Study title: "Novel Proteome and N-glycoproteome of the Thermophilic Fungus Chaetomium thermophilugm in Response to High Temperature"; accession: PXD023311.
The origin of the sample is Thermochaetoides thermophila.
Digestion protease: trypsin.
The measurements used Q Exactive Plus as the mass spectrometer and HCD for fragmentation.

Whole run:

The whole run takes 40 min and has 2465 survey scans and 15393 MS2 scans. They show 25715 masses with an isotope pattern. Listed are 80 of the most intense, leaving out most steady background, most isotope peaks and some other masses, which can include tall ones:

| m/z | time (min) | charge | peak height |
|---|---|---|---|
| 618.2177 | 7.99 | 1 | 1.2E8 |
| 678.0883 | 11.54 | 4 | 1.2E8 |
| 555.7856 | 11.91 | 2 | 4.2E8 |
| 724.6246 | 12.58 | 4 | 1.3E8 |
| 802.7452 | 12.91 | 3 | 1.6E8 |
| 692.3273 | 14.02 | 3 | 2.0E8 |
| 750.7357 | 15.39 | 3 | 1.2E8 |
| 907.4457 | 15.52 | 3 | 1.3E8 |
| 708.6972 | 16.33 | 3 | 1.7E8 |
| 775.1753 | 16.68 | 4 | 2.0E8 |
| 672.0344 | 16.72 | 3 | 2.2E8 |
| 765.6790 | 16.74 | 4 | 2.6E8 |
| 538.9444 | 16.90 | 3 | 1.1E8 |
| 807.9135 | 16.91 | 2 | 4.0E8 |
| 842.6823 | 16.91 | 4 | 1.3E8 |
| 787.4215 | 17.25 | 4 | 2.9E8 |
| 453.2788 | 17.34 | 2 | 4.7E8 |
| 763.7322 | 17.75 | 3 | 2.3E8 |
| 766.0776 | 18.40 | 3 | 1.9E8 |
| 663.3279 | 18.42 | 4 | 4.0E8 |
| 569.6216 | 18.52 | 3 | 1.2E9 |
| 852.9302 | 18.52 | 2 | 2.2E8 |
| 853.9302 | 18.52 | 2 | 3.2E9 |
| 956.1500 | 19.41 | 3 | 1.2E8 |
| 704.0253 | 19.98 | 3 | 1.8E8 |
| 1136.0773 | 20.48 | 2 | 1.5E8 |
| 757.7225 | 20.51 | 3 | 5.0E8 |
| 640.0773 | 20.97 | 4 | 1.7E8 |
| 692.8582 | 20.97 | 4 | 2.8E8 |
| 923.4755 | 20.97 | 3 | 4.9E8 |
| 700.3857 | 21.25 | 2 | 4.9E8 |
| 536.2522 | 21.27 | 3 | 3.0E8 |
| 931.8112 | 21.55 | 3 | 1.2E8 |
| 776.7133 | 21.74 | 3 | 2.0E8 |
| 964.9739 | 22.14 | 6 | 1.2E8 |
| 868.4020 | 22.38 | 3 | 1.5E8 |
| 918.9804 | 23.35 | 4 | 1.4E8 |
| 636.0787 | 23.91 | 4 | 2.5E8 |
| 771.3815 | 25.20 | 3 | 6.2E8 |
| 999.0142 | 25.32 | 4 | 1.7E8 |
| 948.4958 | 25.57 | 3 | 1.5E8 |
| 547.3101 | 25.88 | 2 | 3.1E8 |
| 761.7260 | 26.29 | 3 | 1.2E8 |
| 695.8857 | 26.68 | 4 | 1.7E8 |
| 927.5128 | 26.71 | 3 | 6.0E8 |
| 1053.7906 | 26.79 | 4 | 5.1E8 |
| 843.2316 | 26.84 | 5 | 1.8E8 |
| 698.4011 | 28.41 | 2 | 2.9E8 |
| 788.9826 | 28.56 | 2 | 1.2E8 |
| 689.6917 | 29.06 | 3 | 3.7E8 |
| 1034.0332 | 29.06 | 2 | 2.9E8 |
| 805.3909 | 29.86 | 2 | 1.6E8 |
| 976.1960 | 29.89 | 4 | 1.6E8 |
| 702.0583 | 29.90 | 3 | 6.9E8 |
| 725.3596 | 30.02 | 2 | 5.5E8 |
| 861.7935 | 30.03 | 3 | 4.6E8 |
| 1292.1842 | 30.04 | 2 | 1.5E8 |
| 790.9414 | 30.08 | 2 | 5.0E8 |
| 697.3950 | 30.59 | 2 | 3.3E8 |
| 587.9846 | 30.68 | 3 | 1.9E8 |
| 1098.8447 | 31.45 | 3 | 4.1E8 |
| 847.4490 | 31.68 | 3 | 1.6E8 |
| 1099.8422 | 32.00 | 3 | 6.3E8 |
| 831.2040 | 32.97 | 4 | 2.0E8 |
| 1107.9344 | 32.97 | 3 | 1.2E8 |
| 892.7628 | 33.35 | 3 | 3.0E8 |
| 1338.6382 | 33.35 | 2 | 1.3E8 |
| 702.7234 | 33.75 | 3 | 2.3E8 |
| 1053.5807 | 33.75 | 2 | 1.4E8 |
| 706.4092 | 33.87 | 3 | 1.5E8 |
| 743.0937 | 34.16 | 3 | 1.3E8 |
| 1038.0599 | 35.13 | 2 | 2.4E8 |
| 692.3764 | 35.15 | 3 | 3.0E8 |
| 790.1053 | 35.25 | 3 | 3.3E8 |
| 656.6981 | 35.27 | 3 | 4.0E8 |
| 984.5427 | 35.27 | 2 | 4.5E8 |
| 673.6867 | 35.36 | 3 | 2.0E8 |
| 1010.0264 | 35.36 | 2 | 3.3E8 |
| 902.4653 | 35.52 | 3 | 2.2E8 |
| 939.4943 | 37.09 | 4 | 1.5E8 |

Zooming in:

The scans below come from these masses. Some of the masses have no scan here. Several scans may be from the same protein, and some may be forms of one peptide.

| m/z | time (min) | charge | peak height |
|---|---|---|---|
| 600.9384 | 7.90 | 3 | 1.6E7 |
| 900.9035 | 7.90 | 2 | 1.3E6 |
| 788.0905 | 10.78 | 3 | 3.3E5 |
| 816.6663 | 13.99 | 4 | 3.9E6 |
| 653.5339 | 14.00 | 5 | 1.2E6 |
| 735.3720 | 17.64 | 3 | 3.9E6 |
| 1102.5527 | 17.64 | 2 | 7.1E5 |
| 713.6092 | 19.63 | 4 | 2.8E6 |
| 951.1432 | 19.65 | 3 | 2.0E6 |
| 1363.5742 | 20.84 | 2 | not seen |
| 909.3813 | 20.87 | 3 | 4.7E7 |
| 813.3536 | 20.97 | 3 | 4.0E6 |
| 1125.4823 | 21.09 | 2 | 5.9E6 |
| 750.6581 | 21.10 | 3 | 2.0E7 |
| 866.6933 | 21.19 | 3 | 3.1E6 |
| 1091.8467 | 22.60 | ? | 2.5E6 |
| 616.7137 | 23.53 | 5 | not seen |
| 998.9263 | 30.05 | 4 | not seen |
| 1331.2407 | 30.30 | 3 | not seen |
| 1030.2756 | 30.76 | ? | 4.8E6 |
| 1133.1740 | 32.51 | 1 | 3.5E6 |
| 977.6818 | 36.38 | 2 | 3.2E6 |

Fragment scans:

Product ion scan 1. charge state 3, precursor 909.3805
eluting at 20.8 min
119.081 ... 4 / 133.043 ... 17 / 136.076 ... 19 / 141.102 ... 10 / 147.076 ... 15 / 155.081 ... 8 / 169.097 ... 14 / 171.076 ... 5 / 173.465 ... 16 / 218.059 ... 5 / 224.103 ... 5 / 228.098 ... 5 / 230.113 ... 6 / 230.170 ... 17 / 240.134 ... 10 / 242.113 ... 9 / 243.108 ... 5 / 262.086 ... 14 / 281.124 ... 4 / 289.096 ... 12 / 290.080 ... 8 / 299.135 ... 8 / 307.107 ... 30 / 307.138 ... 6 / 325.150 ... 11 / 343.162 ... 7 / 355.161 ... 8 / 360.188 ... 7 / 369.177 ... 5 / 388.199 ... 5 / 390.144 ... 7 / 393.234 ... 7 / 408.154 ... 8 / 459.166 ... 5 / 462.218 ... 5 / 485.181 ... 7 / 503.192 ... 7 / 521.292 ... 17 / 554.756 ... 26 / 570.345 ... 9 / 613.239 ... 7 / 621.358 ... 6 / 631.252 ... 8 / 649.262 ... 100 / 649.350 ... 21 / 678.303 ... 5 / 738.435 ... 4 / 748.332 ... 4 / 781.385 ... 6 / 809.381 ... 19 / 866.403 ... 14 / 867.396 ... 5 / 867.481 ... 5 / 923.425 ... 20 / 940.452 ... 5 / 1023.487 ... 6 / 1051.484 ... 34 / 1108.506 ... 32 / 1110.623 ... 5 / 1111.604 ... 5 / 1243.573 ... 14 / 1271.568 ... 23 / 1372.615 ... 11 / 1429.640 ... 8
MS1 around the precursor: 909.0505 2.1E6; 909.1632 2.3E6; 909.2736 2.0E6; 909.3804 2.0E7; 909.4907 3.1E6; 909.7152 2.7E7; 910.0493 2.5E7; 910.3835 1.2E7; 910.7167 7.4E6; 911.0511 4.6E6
Peaks accounted for:
y1 +Q: 147.08
y2 +C(cam): 307.11
y3 +T: 408.15
y6 +PGS: 649.26
y7 +V: 748.33
b1 +(tmt)-Y: 393.23
b2 +Q: 521.29
b3 +Q: 649.35
b4 +C(cam): 809.38
b5 +G: 866.40
b6 +G: 923.43
b7 +Q: 1051.48
b8 +G: 1108.51
b9 +Y: 1271.57
b10 +T: 1372.62
b11 +G: 1429.64
y2-H2O: 289.10
y2-NH3: 290.08
y3-H2O: 390.14
y6-H2O: 631.25
a3: 621.36
a4: 781.39
a7: 1023.49
a9: 1243.57
int. PG: 155.08
int. C(cam)G: 218.06
int. PGS-H2O: 224.10
int. TQ: 230.11
int. PGS: 242.11
int. GGQ: 243.11
int. C(cam)T: 262.09
int. PGST: 343.16
int. PGSTC(cam): 503.19
imm. C(cam): 133.04
imm. Y: 136.08
whole tag: 230.17
Top candidate: (tmt)-YQQC(cam)GGQGYTGC(cam)TQC(cam)VPGSTC(cam)Q (confident)
Source protein: lytic cellulose monooxygenase (C4-dehydrogenating) (CTHT_0022130, G0S408, Chaetomium thermophilum)

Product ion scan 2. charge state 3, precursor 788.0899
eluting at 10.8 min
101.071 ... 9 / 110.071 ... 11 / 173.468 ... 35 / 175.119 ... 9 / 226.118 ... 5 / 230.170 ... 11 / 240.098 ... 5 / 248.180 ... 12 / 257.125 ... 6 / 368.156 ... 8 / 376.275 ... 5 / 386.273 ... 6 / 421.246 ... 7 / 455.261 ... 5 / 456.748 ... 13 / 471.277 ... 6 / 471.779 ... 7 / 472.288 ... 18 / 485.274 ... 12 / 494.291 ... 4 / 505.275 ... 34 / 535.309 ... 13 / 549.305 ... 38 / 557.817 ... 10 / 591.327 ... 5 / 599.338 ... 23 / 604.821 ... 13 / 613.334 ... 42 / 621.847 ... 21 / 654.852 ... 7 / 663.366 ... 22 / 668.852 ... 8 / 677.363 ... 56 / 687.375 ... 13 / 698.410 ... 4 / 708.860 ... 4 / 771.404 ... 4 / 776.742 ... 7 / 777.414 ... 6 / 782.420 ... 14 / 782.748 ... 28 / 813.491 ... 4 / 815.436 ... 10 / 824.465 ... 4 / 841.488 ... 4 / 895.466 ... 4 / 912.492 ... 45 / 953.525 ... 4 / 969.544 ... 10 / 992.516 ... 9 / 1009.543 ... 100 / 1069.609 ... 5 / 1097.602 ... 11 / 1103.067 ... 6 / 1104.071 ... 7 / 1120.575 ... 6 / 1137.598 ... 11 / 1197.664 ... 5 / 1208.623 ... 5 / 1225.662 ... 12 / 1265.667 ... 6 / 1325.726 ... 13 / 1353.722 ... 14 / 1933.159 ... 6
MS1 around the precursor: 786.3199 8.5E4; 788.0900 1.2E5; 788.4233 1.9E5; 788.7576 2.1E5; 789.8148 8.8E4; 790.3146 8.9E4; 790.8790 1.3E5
Peaks accounted for:
y1 +R: 175.12
y4 +PLS: 472.29
y6 +SQ: 687.38
y7 +Q: 815.44
y8 +P: 912.49
y8++: 456.75
y9 +P: 1009.54
y9++: 505.28
y10 +Q: 1137.60
y11 +Q: 1265.67
b1 +(tmt)-R: 386.27
b5: 841.49
b5++: 421.25
b6 +Q: 969.54
b6++: 485.27
b7 +Q: 1097.60
b7++: 549.31
b8 +Q: 1225.66
b8++: 613.33
b9 +Q: 1353.72
b9++: 677.36
y4-NH3: 455.26
y8-NH3: 895.47
y9-NH3: 992.52
y10-NH3: 1120.58
b5-NH3: 824.47
b8-NH3: 1208.62
b8-NH3++: 604.82
b9-NH3++: 668.85
a5: 813.49
a7: 1069.61
a8: 1197.66
a9: 1325.73
parent-NH3+++: 782.42
int. QP: 226.12
int. QQ: 257.13
imm. Q: 101.07
whole tag: 230.17
parent-NH3+++ 13C: 782.75
Top candidate: (tmt)-RAQQQQQQQPPQSQPLSR (confident)
Source protein: Putative spindle pole body component alp6 protein (CTHT_0063320, G0SED1, Chaetomium thermophilum)

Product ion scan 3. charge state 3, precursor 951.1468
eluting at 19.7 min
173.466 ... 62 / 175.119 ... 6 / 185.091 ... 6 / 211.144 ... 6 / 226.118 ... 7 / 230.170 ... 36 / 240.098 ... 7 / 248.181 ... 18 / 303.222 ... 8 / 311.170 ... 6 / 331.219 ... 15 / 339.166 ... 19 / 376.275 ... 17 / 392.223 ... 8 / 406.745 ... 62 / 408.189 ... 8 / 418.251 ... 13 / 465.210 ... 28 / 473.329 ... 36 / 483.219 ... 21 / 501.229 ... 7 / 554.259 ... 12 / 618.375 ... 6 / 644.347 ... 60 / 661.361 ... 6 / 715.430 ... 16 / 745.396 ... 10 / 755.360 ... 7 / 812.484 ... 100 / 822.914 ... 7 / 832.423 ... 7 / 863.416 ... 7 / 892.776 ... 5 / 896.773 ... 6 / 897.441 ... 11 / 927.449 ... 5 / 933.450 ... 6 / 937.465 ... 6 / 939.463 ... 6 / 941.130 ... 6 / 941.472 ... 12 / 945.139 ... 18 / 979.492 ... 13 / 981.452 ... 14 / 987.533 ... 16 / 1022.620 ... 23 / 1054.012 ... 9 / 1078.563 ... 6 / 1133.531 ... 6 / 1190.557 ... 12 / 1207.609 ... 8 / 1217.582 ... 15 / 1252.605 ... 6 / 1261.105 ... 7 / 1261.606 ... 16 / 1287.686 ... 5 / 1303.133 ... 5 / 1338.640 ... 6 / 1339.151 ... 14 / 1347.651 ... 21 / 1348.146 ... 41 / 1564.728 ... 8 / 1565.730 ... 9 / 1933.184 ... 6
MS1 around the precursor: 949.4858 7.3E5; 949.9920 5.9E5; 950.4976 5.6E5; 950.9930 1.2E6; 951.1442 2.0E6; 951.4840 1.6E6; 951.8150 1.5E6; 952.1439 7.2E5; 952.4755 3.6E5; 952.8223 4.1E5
Peaks accounted for:
y1 +K(tmt): 376.28
y2 +P: 473.33
y7: 987.53
y10 +GSR: 1287.69
y10++: 644.35
y13++ +NQD: 822.91
y17++: 1054.01
y20++ +PTE: 1217.58
y21++ +S: 1261.11
b1 +(tmt)-T: 331.22
b2 +S: 418.25
b5 +PTE: 745.40
b6 +S: 832.42
b7 +F: 979.49
b8 +V: 1078.56
b9 +E: 1207.61
b12 +NQD: 1564.73
y21-NH3++: 1252.61
a1: 303.22
parent-H2O+++: 945.14
whole tag: 230.17
y21++ 13C: 1261.61
b12 13C: 1565.73
Top candidate: (tmt)-TSPTESFVENQDGSRPSSENPK(tmt) (confident)
Source protein: GPI-anchored cell surface glycoprotein (CTHT_0026630, G0S6L4, Chaetomium thermophilum)

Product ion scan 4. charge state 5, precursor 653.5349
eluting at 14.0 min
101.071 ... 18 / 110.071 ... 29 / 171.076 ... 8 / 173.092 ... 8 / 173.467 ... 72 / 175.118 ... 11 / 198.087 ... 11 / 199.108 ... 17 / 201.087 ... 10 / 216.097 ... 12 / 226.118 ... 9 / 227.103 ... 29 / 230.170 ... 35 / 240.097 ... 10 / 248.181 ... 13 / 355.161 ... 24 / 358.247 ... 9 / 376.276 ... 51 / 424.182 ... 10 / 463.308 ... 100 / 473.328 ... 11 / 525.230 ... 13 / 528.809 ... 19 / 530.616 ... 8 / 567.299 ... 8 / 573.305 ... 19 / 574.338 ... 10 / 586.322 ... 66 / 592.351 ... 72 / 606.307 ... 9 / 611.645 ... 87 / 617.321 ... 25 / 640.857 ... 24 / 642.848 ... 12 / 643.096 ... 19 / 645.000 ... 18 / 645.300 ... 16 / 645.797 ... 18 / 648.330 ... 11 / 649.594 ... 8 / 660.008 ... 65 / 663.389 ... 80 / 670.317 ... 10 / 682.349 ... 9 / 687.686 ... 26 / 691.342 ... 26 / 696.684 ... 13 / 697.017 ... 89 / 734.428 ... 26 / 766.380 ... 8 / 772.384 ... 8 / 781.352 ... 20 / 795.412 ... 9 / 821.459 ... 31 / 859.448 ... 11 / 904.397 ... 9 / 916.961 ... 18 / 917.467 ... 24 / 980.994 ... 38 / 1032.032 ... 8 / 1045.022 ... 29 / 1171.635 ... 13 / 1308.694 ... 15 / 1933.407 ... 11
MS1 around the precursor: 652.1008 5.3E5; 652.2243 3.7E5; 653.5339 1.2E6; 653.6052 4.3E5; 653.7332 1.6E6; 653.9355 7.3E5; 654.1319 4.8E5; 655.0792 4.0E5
Peaks accounted for:
y1 +K(tmt): 376.28
y2 +S: 463.31
y3 +E: 592.35
y4 +A: 663.39
y5 +A: 734.43
y6 +S: 821.46
b2++ +(tmt)-K(tmt)Q: 358.25
b5++ +PED: 528.81
b6 +D: 1171.64
b6++: 586.32
b7 +H: 1308.69
b10+++ +PPS: 530.62
b11++ +Q: 859.45
b11+++: 573.31
b12++ +D: 916.96
b12+++: 611.65
b13++ +Q: 980.99
b14++ +Q: 1045.02
b14+++: 697.02
b16+++ +PE: 772.38
y3-H2O: 574.34
int. AE-CO: 173.09
int. SQ-H2O: 198.09
int. PE-CO: 199.11
int. AE: 201.09
int. SQ: 216.10
int. QP: 226.12
int. PE: 227.10
int. QPE: 355.16
int. PPSQD: 525.23
imm. Q: 101.07
imm. H: 110.07
whole tag: 230.17
b12++ 13C: 917.47
Top candidate: (tmt)-K(tmt)QPEDDHPPSQDQQPEQSAAESK(tmt) (confident)
Source protein: Uncharacterized protein (CTHT_0052020, G0SDJ6, Chaetomium thermophilum)

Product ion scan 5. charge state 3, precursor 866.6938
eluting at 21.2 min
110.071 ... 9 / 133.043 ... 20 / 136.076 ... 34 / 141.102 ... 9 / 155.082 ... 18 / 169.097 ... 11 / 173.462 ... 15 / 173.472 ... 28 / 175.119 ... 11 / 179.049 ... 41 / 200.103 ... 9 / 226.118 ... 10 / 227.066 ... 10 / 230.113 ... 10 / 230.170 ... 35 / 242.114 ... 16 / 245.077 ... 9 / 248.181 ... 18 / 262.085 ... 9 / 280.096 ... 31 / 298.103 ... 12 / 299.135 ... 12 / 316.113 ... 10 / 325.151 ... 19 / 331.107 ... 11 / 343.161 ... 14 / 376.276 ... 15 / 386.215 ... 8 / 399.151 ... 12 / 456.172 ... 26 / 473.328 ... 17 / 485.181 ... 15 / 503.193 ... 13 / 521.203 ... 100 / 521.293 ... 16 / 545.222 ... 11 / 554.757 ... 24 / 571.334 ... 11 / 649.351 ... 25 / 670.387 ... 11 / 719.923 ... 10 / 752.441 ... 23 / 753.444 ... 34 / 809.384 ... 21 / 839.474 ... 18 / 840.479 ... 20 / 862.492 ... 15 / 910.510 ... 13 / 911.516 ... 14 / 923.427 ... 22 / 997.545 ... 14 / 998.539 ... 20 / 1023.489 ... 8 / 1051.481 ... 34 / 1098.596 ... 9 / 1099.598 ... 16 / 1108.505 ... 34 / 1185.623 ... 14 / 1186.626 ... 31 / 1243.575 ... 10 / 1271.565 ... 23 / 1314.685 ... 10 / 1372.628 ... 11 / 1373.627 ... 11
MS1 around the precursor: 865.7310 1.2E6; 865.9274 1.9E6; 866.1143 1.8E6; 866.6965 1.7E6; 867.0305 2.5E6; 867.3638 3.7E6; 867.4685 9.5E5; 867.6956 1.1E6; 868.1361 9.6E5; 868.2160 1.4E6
Relative to scan 1, this peptide measures about 128.06 Da lighter. Shared peaks include that scan's b2, b3, b4, b6, b7, b8, b9 and b10. Moved by the same mass: that scan's y2 to 179.05 (y1 here), y3 to 280.10 (y2 here), y6 to 521.20 (y5 here).
Peaks accounted for:
y1 +C(cam): 179.05
y2 +T: 280.10
y5 +PGS: 521.20
b2 +(tmt)-YQ: 521.29
b3 +Q: 649.35
b4 +C(cam): 809.38
b6 +GG: 923.43
b7 +Q: 1051.48
b8 +G: 1108.51
b9 +Y: 1271.57
b10 +T: 1372.63
y2-H2O: 262.09
y5-H2O: 503.19
a7: 1023.49
a9: 1243.58
int. PGS: 242.11
int. PGST: 343.16
imm. C(cam): 133.04
imm. Y: 136.08
whole tag: 230.17
b10 13C: 1373.63
Top candidate: (tmt)-YQQC(cam)GGQGYTGC(cam)TQC(cam)VPGSTC(cam) (confident)
Source protein: lytic cellulose monooxygenase (C4-dehydrogenating) (CTHT_0022130, G0S408, Chaetomium thermophilum)

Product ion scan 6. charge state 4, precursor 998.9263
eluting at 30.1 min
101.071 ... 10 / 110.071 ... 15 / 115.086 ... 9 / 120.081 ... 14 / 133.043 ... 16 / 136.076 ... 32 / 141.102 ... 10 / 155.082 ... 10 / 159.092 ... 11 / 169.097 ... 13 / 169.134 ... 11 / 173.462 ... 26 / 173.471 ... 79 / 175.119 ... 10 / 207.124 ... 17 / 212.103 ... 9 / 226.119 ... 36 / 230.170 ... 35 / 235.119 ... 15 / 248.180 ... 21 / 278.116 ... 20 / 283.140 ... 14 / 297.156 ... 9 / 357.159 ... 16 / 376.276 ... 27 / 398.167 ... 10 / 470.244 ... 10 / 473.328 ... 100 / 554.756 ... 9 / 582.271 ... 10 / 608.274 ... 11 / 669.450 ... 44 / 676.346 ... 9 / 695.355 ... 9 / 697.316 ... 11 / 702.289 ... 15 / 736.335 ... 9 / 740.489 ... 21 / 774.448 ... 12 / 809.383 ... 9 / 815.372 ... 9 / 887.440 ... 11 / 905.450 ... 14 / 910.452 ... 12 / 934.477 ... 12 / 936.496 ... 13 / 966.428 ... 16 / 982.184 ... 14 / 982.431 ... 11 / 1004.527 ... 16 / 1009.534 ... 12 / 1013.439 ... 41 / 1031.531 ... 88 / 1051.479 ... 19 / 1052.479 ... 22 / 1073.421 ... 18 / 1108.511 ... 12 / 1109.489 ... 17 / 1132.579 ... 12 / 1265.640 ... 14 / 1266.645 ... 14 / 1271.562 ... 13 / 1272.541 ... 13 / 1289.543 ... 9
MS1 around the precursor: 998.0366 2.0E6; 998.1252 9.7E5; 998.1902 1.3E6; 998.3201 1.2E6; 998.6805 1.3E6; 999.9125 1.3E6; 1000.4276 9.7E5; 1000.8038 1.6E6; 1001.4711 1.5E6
Peaks accounted for:
y2 +C(cam)V: 278.12
y8: 1013.44
b4: 809.38
b7 +GGQ: 1051.48
b8 +G: 1108.51
b9 +Y: 1271.56
imm. Q: 101.07
imm. C(cam): 133.04
imm. Y: 136.08
whole tag: 230.17
b7 13C: 1052.48
Top candidate: (tmt)-YQQC(cam)GGQGYTGC(cam)TQC(cam)VPGSTC(cam)QAISPPYYSQC(cam)V picked at isotope +1 (unlikely); (tmt)-YQQC(cam)GGQGYTGC(cam)TQC(cam)VPGSTC(cam)Q(deam)AISPPYYSQC(cam)V (unlikely); (tmt)-YQQC(cam)GGQGYTGC(cam)TQ(deam)C(cam)VPGSTC(cam)QAISPPYYSQC(cam)V (unlikely)
Source protein: lytic cellulose monooxygenase (C4-dehydrogenating) (CTHT_0022130, G0S408, Chaetomium thermophilum), if the peptide is right

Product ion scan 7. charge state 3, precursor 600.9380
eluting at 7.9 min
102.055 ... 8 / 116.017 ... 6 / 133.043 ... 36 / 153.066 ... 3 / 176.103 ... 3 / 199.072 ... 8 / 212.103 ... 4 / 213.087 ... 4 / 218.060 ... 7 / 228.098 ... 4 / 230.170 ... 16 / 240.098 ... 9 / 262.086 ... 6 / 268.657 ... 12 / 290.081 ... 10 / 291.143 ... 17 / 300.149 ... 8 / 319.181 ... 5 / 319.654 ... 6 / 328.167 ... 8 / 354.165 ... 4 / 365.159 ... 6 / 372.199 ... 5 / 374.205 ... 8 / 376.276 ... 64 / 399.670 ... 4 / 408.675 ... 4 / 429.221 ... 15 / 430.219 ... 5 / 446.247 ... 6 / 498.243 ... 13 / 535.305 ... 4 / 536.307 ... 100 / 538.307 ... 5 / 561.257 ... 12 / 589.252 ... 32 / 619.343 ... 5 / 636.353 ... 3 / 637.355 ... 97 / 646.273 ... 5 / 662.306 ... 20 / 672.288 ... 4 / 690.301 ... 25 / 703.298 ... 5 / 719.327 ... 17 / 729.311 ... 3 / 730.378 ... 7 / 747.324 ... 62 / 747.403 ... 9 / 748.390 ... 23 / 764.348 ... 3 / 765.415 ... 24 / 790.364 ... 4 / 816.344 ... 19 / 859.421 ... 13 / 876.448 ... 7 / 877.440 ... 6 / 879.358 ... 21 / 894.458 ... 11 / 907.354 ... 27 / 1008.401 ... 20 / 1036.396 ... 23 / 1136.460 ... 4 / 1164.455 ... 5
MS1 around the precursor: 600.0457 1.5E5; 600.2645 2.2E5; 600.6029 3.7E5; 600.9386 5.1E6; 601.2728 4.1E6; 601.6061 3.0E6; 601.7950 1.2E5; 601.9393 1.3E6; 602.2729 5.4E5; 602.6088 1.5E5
Peaks accounted for:
y1 +K(tmt): 376.28
y2 +C(cam): 536.31
y2++: 268.66
y3 +T: 637.36
y3++: 319.18
y4 +Q: 765.42
y5 +E: 894.46
b4: 372.20
b5 +G: 429.22
b6 +C(cam): 589.25
b7 +T: 690.30
b8 +G: 747.32
b9 +C(cam): 907.35
b10 +E: 1036.40
b11 +Q: 1164.46
y3-H2O: 619.34
y4-H2O: 747.40
y4-NH3: 748.39
y4-H2O++: 374.21
y5-H2O: 876.45
b7-H2O: 672.29
b8-H2O: 729.31
b8-H2O++: 365.16
a6: 561.26
a7: 662.31
a8: 719.33
a9: 879.36
a10: 1008.40
a11: 1136.46
int. GC(cam): 218.06
int. C(cam)T: 262.09
int. C(cam)E: 290.08
imm. E: 102.06
imm. C(cam): 133.04
whole tag: 230.17
Top candidate: RAGSGC(cam)TGC(cam)EQTC(cam)K(tmt) (confident)
Source protein: lytic cellulose monooxygenase (C4-dehydrogenating) (CTHT_0022130, G0S408, Chaetomium thermophilum)

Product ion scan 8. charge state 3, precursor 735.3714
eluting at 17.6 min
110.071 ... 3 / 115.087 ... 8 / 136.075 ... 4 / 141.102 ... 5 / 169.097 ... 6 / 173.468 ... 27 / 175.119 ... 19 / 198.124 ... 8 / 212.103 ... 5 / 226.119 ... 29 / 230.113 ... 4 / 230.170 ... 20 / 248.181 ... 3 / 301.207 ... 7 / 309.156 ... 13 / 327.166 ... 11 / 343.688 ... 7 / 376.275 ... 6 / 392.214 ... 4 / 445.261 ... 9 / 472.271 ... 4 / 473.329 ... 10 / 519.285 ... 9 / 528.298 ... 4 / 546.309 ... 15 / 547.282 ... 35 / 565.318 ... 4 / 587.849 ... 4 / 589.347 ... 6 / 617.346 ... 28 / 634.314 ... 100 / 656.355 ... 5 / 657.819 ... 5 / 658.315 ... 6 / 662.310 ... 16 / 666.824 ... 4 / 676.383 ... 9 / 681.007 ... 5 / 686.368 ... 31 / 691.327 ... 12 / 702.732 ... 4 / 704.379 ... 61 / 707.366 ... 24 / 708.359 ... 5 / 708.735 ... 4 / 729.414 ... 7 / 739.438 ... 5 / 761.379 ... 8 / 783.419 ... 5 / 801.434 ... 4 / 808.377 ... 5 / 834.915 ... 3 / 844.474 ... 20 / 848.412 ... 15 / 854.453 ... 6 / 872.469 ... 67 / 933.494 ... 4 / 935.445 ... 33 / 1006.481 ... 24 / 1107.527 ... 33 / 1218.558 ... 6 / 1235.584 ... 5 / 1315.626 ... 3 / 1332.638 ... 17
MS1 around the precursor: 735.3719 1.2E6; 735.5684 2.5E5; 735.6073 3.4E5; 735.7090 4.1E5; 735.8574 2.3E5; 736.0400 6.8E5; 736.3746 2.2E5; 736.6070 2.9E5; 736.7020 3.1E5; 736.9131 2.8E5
Peaks accounted for:
y1 +R: 175.12
y5: 547.28
y6 +D: 662.31
y7 +V: 761.38
y8 +S: 848.41
y9 +S: 935.45
y10 +A: 1006.48
y11 +T: 1107.53
y12 +Q: 1235.58
y13 +P: 1332.64
y13++: 666.82
b3 +(tmt)-GSA: 445.26
b4 +T: 546.31
b5 +A: 617.35
b6 +S: 704.38
b7 +P: 801.43
b8 +A: 872.47
y12-NH3: 1218.56
y13-H2O++: 657.82
y13-NH3++: 658.32
b4-H2O: 528.30
b6-H2O: 686.37
b7-H2O: 783.42
b8-H2O: 854.45
a5: 589.35
a6: 676.38
a8: 844.47
int. PA-CO: 141.10
int. PA: 169.10
int. PQ-CO: 198.12
int. QT-H2O: 212.10
int. PQ: 226.12
int. QT: 230.11
int. PQT-H2O: 309.16
int. PQT: 327.17
whole tag: 230.17
Top candidate: (tmt)-GSATASPAPQTASSVDGSIDR (confident)
Source protein: Bromo domain-containing protein (CTHT_0058510, G0SCV5, Chaetomium thermophilum)

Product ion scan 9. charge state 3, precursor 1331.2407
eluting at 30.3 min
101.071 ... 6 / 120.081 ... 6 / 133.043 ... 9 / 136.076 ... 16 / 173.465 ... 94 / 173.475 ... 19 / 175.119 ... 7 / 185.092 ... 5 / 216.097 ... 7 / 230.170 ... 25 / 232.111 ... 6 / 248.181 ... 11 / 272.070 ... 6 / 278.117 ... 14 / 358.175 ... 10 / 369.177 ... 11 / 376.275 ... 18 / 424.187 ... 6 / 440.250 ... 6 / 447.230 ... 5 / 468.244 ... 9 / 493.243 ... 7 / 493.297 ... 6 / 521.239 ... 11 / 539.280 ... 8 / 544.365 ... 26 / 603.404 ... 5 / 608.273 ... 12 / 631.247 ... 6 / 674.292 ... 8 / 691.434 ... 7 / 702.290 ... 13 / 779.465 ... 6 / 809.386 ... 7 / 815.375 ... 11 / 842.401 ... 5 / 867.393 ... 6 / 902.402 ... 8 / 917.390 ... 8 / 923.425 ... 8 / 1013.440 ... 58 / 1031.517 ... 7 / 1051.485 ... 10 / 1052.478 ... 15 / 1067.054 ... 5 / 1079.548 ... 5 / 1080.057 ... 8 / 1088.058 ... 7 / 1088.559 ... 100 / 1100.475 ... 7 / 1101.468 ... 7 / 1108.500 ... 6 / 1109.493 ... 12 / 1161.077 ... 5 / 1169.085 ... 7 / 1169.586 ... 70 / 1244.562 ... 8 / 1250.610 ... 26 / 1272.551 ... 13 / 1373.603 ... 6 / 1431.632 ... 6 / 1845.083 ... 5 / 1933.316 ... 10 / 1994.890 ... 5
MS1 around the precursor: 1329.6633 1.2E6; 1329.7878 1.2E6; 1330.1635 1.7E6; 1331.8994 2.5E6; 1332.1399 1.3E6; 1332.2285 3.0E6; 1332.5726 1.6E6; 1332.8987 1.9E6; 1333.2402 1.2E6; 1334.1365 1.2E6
Against scan 1, the neutral mass is about 1265.58 Da heavier. The peaks in common include scan 1's b4, b6, b7 and b8.
Peaks accounted for:
y2 +C(cam)V: 278.12
y8: 1013.44
y9 +S: 1100.48
b4: 809.39
b6 +GG: 923.43
b7 +Q: 1051.49
b8 +G: 1108.50
a2: 493.30
imm. Q: 101.07
imm. C(cam): 133.04
imm. Y: 136.08
whole tag: 230.17
Top candidate: (tmt)-YQQC(cam)GGQGYTGC(cam)TQC(cam)VPGSTC(cam)QAISPPYYSQC(cam)V (possible)
Source protein: lytic cellulose monooxygenase (C4-dehydrogenating) (CTHT_0022130, G0S408, Chaetomium thermophilum), if the peptide is right

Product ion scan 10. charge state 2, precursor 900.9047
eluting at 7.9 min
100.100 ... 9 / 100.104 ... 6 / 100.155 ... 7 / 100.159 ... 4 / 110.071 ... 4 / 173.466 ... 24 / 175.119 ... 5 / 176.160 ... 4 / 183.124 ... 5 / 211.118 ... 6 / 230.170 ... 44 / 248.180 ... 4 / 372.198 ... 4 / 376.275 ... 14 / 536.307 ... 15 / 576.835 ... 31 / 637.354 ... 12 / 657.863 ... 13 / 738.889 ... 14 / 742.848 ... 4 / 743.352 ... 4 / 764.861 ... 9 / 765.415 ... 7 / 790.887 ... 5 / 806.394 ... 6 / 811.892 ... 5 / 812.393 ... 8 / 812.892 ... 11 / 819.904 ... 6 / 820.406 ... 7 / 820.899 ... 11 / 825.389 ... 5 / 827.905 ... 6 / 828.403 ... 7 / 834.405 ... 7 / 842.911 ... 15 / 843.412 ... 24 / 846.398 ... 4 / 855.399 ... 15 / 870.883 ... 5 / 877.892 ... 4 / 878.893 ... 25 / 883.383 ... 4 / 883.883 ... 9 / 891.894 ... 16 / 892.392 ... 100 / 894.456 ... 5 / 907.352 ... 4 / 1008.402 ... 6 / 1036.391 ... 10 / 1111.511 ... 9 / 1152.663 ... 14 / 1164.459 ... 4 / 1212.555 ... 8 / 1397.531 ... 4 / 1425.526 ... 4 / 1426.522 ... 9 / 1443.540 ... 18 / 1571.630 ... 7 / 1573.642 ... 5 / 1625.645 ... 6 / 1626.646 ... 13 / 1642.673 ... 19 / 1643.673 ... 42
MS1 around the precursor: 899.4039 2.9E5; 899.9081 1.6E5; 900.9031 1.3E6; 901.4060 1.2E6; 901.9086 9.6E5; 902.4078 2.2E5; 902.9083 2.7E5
The same neutral mass as scan 7, at another charge and at about the same time. Recurring here: scan 7's b9, b10, b11, y1, y2, y3, y4 and y5.
Peaks accounted for:
y1 +K(tmt): 376.28
y2 +C(cam): 536.31
y3 +T: 637.35
y4 +Q: 765.42
y5 +E: 894.46
y7 +GC(cam): 1111.51
y8 +T: 1212.56
y12: 1573.64
b4: 372.20
b9: 907.35
b10 +E: 1036.39
b11 +Q: 1164.46
b13 +TC(cam): 1425.53
b2-NH3: 211.12
a10: 1008.40
a13: 1397.53
parent-H2O++: 891.89
parent-NH3++: 892.39
whole tag: 230.17
Top candidate: RAGSGC(cam)TGC(cam)EQTC(cam)K(tmt) (confident)
Source protein: lytic cellulose monooxygenase (C4-dehydrogenating) (CTHT_0022130, G0S408, Chaetomium thermophilum)

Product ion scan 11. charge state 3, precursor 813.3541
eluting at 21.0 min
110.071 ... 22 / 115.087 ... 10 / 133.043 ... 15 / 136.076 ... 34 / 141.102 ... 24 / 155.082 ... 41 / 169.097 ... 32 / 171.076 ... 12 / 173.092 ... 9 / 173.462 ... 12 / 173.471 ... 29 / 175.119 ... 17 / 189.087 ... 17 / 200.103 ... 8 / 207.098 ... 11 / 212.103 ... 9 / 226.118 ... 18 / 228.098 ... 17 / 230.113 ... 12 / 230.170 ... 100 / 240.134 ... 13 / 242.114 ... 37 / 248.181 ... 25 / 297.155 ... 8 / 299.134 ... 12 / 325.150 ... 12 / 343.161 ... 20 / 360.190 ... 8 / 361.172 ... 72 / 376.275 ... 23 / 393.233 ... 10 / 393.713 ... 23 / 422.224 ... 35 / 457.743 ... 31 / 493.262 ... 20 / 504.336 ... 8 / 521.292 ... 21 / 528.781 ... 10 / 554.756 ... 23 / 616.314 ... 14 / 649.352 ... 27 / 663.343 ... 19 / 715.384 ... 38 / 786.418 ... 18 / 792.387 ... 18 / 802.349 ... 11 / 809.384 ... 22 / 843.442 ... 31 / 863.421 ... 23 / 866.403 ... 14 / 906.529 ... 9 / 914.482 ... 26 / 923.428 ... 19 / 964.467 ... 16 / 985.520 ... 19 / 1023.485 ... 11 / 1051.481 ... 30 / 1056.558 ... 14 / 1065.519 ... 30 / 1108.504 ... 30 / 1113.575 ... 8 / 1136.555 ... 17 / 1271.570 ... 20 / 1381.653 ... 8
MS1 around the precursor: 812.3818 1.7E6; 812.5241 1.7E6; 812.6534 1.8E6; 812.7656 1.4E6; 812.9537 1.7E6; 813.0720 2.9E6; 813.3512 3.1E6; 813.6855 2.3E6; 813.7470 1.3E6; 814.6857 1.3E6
Relative to scan 5, this peptide measures about 160.02 Da lighter. Recurring here: scan 5's b2, b3, b4, b6, b7, b8 and b9.
Peaks accounted for:
y2 +ST: 207.10
y4 +PG: 361.17
b1 +(tmt)-Y: 393.23
b2 +Q: 521.29
b3 +Q: 649.35
b4 +C(cam): 809.38
b5 +G: 866.40
b6 +G: 923.43
b7 +Q: 1051.48
b8 +G: 1108.50
b9 +Y: 1271.57
y2-H2O: 189.09
y4-H2O: 343.16
a7: 1023.49
int. PGS: 242.11
imm. C(cam): 133.04
imm. Y: 136.08
whole tag: 230.17
Top candidate: (tmt)-YQQC(cam)GGQGYTGC(cam)TQC(cam)VPGST (confident)
Source protein: lytic cellulose monooxygenase (C4-dehydrogenating) (CTHT_0022130, G0S408, Chaetomium thermophilum)

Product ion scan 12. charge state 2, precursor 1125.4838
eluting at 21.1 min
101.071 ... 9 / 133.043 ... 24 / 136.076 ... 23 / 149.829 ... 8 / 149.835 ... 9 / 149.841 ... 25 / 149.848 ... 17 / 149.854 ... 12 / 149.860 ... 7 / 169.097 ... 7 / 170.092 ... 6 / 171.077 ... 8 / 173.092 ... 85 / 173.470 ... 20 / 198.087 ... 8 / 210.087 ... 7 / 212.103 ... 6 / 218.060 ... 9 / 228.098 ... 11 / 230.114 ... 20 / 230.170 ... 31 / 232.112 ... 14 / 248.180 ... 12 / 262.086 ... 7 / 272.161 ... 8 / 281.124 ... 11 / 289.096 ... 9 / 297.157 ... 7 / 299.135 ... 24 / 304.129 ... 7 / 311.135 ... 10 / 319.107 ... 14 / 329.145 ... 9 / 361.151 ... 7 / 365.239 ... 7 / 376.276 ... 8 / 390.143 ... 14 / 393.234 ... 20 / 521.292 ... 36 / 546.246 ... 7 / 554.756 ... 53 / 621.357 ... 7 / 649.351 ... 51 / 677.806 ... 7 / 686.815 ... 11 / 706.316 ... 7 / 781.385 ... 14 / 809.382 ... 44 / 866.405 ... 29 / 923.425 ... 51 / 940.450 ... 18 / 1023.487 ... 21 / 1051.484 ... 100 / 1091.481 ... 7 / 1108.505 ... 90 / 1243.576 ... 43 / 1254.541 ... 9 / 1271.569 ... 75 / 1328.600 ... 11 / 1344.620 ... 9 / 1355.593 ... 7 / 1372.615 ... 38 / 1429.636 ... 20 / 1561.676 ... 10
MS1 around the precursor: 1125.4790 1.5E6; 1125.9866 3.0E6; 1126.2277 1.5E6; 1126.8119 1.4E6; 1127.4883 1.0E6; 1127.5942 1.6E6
Compared with scan 11, this peptide measures about 188.09 Da lighter. Shared peaks include that scan's b2, b3, b4, b5, b6, b7, b8 and b9.
Peaks accounted for:
y2 +PG: 173.09
y3 +V: 272.16
b1 +(tmt)-Y: 393.23
b2 +Q: 521.29
b3 +Q: 649.35
b4 +C(cam): 809.38
b5 +G: 866.41
b6 +G: 923.43
b7 +Q: 1051.48
b8 +G: 1108.51
b9 +Y: 1271.57
b10 +T: 1372.62
b11 +G: 1429.64
b8-NH3: 1091.48
b9-NH3: 1254.54
b10-NH3: 1355.59
a1: 365.24
a3: 621.36
a4: 781.39
a7: 1023.49
a9: 1243.58
a10: 1344.62
int. TQ-H2O: 212.10
int. C(cam)G: 218.06
int. TQ: 230.11
int. C(cam)T: 262.09
int. QC(cam): 289.10
int. TGC(cam): 319.11
int. C(cam)TQ: 390.14
imm. Q: 101.07
imm. C(cam): 133.04
imm. Y: 136.08
whole tag: 230.17
Top candidate: (tmt)-YQQC(cam)GGQGYTGC(cam)TQC(cam)VPG (confident)
Source protein: lytic cellulose monooxygenase (C4-dehydrogenating) (CTHT_0022130, G0S408, Chaetomium thermophilum)

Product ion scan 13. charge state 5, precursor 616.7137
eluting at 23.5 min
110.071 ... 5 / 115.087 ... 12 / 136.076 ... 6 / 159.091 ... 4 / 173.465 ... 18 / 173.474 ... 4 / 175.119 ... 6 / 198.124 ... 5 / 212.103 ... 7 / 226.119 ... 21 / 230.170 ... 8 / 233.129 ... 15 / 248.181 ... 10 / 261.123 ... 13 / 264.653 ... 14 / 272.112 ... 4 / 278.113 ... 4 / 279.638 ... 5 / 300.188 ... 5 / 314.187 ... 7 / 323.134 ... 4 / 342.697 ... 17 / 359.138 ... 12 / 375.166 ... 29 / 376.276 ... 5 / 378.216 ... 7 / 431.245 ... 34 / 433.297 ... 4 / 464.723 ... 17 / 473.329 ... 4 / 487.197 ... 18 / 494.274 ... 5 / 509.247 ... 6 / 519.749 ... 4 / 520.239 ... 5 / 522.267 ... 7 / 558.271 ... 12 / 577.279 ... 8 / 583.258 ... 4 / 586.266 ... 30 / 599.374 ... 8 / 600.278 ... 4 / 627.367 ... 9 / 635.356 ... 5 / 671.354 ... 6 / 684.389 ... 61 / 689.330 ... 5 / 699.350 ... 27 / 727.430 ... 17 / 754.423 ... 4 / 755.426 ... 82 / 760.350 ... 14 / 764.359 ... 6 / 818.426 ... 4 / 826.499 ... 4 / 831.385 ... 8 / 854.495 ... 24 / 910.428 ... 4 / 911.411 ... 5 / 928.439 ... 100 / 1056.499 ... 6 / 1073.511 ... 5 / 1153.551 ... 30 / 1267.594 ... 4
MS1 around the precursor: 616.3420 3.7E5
Peaks accounted for:
y1 +R: 175.12
y4 +YGN: 509.25
y7 +GGH: 760.35
y8 +A: 831.39
y9 +P: 928.44
y9++: 464.72
y10 +Q: 1056.50
y11 +P: 1153.55
y11++: 577.28
y12 +N: 1267.59
y14++ +PY: 764.36
b3 +(tmt)-SGG: 431.25
b5 +PV: 627.37
b6 +G: 684.39
b7 +A: 755.43
b8 +V: 854.50
y9-NH3: 911.41
y10-NH3++: 520.24
a5: 599.37
a7: 727.43
a8: 826.50
int. PQ-CO: 198.12
int. NP: 212.10
int. PQ: 226.12
int. PY-CO: 233.13
int. PY: 261.12
int. YN: 278.11
int. PGGM(ox): 359.14
int. PYN: 375.17
int. PGGM(ox)Q: 487.20
int. PGGM(ox)QV: 586.27
int. PYNPQ: 600.28
imm. H: 110.07
imm. Y: 136.08
whole tag: 230.17
Top candidate: (tmt)-SGGPVGAVPGGM(ox)QVIPYNPQPAGGHYGNR (confident)
Source protein: Putative pab1-binding protein (CTHT_0061050, G0SF74, Chaetomium thermophilum)

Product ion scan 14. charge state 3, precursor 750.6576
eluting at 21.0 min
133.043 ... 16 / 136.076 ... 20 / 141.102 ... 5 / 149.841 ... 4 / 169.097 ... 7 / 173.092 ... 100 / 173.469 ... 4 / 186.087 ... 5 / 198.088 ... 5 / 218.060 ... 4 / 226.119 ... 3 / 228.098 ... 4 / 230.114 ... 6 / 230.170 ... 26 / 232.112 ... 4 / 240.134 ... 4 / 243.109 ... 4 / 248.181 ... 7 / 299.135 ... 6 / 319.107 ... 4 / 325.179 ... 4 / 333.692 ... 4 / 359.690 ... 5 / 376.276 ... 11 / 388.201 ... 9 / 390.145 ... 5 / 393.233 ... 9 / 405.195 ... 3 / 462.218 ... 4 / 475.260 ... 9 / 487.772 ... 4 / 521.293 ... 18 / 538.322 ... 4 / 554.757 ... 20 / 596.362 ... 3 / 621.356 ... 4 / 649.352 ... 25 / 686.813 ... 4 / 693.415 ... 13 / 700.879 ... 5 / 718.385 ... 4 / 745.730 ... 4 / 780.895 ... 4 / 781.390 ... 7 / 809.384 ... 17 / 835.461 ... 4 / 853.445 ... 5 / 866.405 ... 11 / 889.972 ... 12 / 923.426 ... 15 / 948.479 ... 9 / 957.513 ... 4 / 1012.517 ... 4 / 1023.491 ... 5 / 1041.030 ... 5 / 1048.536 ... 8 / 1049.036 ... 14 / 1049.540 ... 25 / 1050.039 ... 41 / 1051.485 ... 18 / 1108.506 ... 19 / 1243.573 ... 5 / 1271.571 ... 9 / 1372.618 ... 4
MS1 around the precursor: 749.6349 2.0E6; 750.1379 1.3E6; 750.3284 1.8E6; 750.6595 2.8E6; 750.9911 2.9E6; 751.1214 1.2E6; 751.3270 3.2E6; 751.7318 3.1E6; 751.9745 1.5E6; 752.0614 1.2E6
Same neutral mass as scan 12, at another charge and at about the same time. Recurring here: that scan's b4, b5, b6, b7, b8, b9, b10 and y2.
Peaks accounted for:
y2 +PG: 173.09
b1 +(tmt)-Y: 393.23
b2 +Q: 521.29
b3 +Q: 649.35
b4 +C(cam): 809.38
b5 +G: 866.41
b6 +G: 923.43
b7 +Q: 1051.49
b8 +G: 1108.51
b9 +Y: 1271.57
b10 +T: 1372.62
a3: 621.36
a4: 781.39
a7: 1023.49
a9: 1243.57
int. GQ: 186.09
int. C(cam)G: 218.06
int. TQ: 230.11
int. GGQ: 243.11
int. TGC(cam): 319.11
int. C(cam)TQ: 390.15
imm. C(cam): 133.04
imm. Y: 136.08
whole tag: 230.17
Top candidate: (tmt)-YQQC(cam)GGQGYTGC(cam)TQC(cam)VPG (confident)
Source protein: lytic cellulose monooxygenase (C4-dehydrogenating) (CTHT_0022130, G0S408, Chaetomium thermophilum)

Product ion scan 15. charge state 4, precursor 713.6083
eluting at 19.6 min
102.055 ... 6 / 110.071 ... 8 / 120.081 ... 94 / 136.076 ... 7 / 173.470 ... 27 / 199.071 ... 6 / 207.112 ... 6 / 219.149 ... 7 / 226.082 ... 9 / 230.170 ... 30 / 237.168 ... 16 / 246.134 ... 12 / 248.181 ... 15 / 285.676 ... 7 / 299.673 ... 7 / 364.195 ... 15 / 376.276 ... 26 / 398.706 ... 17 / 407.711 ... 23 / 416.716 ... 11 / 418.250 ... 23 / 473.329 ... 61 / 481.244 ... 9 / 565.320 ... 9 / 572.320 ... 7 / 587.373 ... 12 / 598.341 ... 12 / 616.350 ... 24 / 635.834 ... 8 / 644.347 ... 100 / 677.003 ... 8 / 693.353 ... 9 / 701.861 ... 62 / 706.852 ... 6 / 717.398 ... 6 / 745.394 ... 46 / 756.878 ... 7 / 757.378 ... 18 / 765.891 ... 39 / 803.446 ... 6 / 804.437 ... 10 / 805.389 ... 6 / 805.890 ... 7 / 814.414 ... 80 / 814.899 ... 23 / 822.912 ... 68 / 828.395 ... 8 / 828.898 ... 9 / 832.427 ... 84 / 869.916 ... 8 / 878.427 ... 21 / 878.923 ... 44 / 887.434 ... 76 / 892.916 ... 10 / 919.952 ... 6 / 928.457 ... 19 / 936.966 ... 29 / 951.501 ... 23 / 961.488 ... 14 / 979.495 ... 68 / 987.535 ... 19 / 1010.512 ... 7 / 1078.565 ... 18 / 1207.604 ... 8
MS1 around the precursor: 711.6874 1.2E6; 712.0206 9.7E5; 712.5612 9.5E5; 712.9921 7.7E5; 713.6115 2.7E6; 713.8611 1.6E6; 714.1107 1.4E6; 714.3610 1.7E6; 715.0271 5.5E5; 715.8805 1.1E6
Same neutral mass as scan 3, at another charge and at about the same time. The peaks in common include scan 3's b7, b8, b9, y1, y2, y7, y10++ and y13++.
Peaks accounted for:
y1 +K(tmt): 376.28
y2 +P: 473.33
y2++: 237.17
y3 +N: 587.37
y5 +SE: 803.45
y7 +PS: 987.54
y8++ +R: 572.32
y10++ +GS: 644.35
y11++ +D: 701.86
y12++ +Q: 765.89
y13++ +N: 822.91
y14++ +E: 887.43
y15++ +V: 936.97
b2 +(tmt)-TS: 418.25
b4 +PT: 616.35
b5 +E: 745.39
b6 +S: 832.43
b7 +F: 979.50
b8 +V: 1078.57
b9 +E: 1207.60
y3-NH3++: 285.68
y10-NH3++: 635.83
y11-NH3++: 693.35
y12-H2O++: 756.88
y12-NH3++: 757.38
y14-H2O++: 878.43
y14-NH3++: 878.92
y15-NH3++: 928.46
b4-H2O: 598.34
b6-H2O: 814.41
b7-H2O: 961.49
a5: 717.40
a6: 804.44
a7: 951.50
imm. E: 102.06
imm. F: 120.08
whole tag: 230.17
Top candidate: (tmt)-TSPTESFVENQDGSRPSSENPK(tmt) (confident)
Source protein: GPI-anchored cell surface glycoprotein (CTHT_0026630, G0S6L4, Chaetomium thermophilum)

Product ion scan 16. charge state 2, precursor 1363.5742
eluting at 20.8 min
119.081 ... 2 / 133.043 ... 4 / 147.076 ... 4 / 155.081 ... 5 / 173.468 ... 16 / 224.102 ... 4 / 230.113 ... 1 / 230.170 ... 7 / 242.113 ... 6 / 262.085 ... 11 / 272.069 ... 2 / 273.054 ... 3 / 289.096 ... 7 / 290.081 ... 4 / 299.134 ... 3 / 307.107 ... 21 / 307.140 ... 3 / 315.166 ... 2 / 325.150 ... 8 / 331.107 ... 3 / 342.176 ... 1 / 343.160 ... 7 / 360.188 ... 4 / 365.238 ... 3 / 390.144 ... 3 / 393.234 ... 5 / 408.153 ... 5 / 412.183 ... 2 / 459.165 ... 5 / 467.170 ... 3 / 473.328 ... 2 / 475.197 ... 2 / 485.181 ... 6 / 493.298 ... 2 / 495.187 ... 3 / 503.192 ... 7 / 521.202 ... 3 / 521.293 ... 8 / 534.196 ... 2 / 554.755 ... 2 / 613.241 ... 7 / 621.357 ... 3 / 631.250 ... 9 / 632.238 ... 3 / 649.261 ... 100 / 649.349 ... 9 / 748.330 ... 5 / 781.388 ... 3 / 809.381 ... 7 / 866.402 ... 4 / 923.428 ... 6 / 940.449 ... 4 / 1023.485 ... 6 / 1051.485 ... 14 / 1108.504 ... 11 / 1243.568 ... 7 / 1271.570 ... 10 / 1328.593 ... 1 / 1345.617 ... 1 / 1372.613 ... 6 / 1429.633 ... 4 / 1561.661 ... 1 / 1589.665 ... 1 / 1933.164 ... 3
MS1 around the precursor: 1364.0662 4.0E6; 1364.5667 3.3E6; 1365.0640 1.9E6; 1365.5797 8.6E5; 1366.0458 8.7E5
Same neutral mass as scan 1, at another charge and at about the same time. The peaks in common include scan 1's b9, b10, b11, y1, y2, y3, y6 and y7.
Peaks accounted for:
y1 +Q: 147.08
y2 +C(cam): 307.11
y3 +T: 408.15
y4 +S: 495.19
y6 +PG: 649.26
y7 +V: 748.33
b1 +(tmt)-Y: 393.23
b2 +Q: 521.29
b3 +Q: 649.35
b4 +C(cam): 809.38
b5 +G: 866.40
b6 +G: 923.43
b7 +Q: 1051.49
b8 +G: 1108.50
b9 +Y: 1271.57
b10 +T: 1372.61
b11 +G: 1429.63
b12 +C(cam): 1589.67
y2-H2O: 289.10
y2-NH3: 290.08
y3-H2O: 390.14
y5-H2O: 534.20
y6-H2O: 631.25
y6-NH3: 632.24
a1: 365.24
a2: 493.30
a3: 621.36
a4: 781.39
a7: 1023.49
a9: 1243.57
int. PG: 155.08
int. PGS-H2O: 224.10
int. TQ: 230.11
int. PGS: 242.11
int. C(cam)T: 262.09
int. PGST: 343.16
int. PGSTC(cam): 503.19
imm. C(cam): 133.04
whole tag: 230.17
Top candidate: (tmt)-YQQC(cam)GGQGYTGC(cam)TQC(cam)VPGSTC(cam)Q (confident)
Source protein: lytic cellulose monooxygenase (C4-dehydrogenating) (CTHT_0022130, G0S408, Chaetomium thermophilum)

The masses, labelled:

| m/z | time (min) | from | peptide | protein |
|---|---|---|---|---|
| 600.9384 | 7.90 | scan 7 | RAGSGC(cam)TGC(cam)EQTC(cam)K(tmt) | lytic cellulose monooxygenase (C4-dehydrogenating) (G0S408) |
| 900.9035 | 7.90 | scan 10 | RAGSGC(cam)TGC(cam)EQTC(cam)K(tmt) | lytic cellulose monooxygenase (C4-dehydrogenating) (G0S408) |
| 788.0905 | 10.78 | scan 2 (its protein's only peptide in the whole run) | (tmt)-RAQQQQQQQPPQSQPLSR | Putative spindle pole body component alp6 protein (G0SED1) (rests on one peptide) |
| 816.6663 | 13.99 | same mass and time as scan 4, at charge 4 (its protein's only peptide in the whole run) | (tmt)-K(tmt)QPEDDHPPSQDQQPEQSAAESK(tmt) | Uncharacterized protein (G0SDJ6) (rests on one peptide) |
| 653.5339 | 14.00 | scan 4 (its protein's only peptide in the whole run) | (tmt)-K(tmt)QPEDDHPPSQDQQPEQSAAESK(tmt) | Uncharacterized protein (G0SDJ6) (rests on one peptide) |
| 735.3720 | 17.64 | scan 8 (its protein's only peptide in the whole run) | (tmt)-GSATASPAPQTASSVDGSIDR | Bromo domain-containing protein (G0SCV5) (rests on one peptide) |
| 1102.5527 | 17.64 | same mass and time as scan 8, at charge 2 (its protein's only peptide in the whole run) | (tmt)-GSATASPAPQTASSVDGSIDR | Bromo domain-containing protein (G0SCV5) (rests on one peptide) |
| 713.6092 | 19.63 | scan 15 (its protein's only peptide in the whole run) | (tmt)-TSPTESFVENQDGSRPSSENPK(tmt) | GPI-anchored cell surface glycoprotein (G0S6L4) (rests on one peptide) |
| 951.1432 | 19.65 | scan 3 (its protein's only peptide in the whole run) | (tmt)-TSPTESFVENQDGSRPSSENPK(tmt) | GPI-anchored cell surface glycoprotein (G0S6L4) (rests on one peptide) |
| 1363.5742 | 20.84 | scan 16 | (tmt)-YQQC(cam)GGQGYTGC(cam)TQC(cam)VPGSTC(cam)Q | lytic cellulose monooxygenase (C4-dehydrogenating) (G0S408) |
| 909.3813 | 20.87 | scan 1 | (tmt)-YQQC(cam)GGQGYTGC(cam)TQC(cam)VPGSTC(cam)Q | lytic cellulose monooxygenase (C4-dehydrogenating) (G0S408) |
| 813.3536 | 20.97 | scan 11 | (tmt)-YQQC(cam)GGQGYTGC(cam)TQC(cam)VPGST | lytic cellulose monooxygenase (C4-dehydrogenating) (G0S408) |
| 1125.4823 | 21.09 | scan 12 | (tmt)-YQQC(cam)GGQGYTGC(cam)TQC(cam)VPG | lytic cellulose monooxygenase (C4-dehydrogenating) (G0S408) |
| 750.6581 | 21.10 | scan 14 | (tmt)-YQQC(cam)GGQGYTGC(cam)TQC(cam)VPG | lytic cellulose monooxygenase (C4-dehydrogenating) (G0S408) |
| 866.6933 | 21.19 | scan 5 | (tmt)-YQQC(cam)GGQGYTGC(cam)TQC(cam)VPGSTC(cam) | lytic cellulose monooxygenase (C4-dehydrogenating) (G0S408) |
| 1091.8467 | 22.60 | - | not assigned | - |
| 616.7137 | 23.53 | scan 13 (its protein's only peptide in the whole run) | (tmt)-SGGPVGAVPGGM(ox)QVIPYNPQPAGGHYGNR | Putative pab1-binding protein (G0SF74) (rests on one peptide) |
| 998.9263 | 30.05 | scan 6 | (tmt)-YQQC(cam)GGQGYTGC(cam)TQC(cam)VPGSTC(cam)QAISPPYYSQC(cam)V picked at isotope +1 (only a guess) | lytic cellulose monooxygenase (C4-dehydrogenating) (G0S408), if the peptide is right |
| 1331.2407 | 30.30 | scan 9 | (tmt)-YQQC(cam)GGQGYTGC(cam)TQC(cam)VPGSTC(cam)QAISPPYYSQC(cam)V (uncertain) | lytic cellulose monooxygenase (C4-dehydrogenating) (G0S408), if the peptide is right |
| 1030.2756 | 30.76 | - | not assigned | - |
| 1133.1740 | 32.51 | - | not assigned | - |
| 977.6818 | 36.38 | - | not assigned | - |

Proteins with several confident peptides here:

- Scans 1, 5, 7, 10, 11, 12, 14 and 16: 5 peptides of lytic cellulose monooxygenase (C4-dehydrogenating) (CTHT_0022130, G0S408, Chaetomium thermophilum). These scans cover residues 247-260 and 290-311 of its 322 residues. Scans 6 and 9 may belong here too.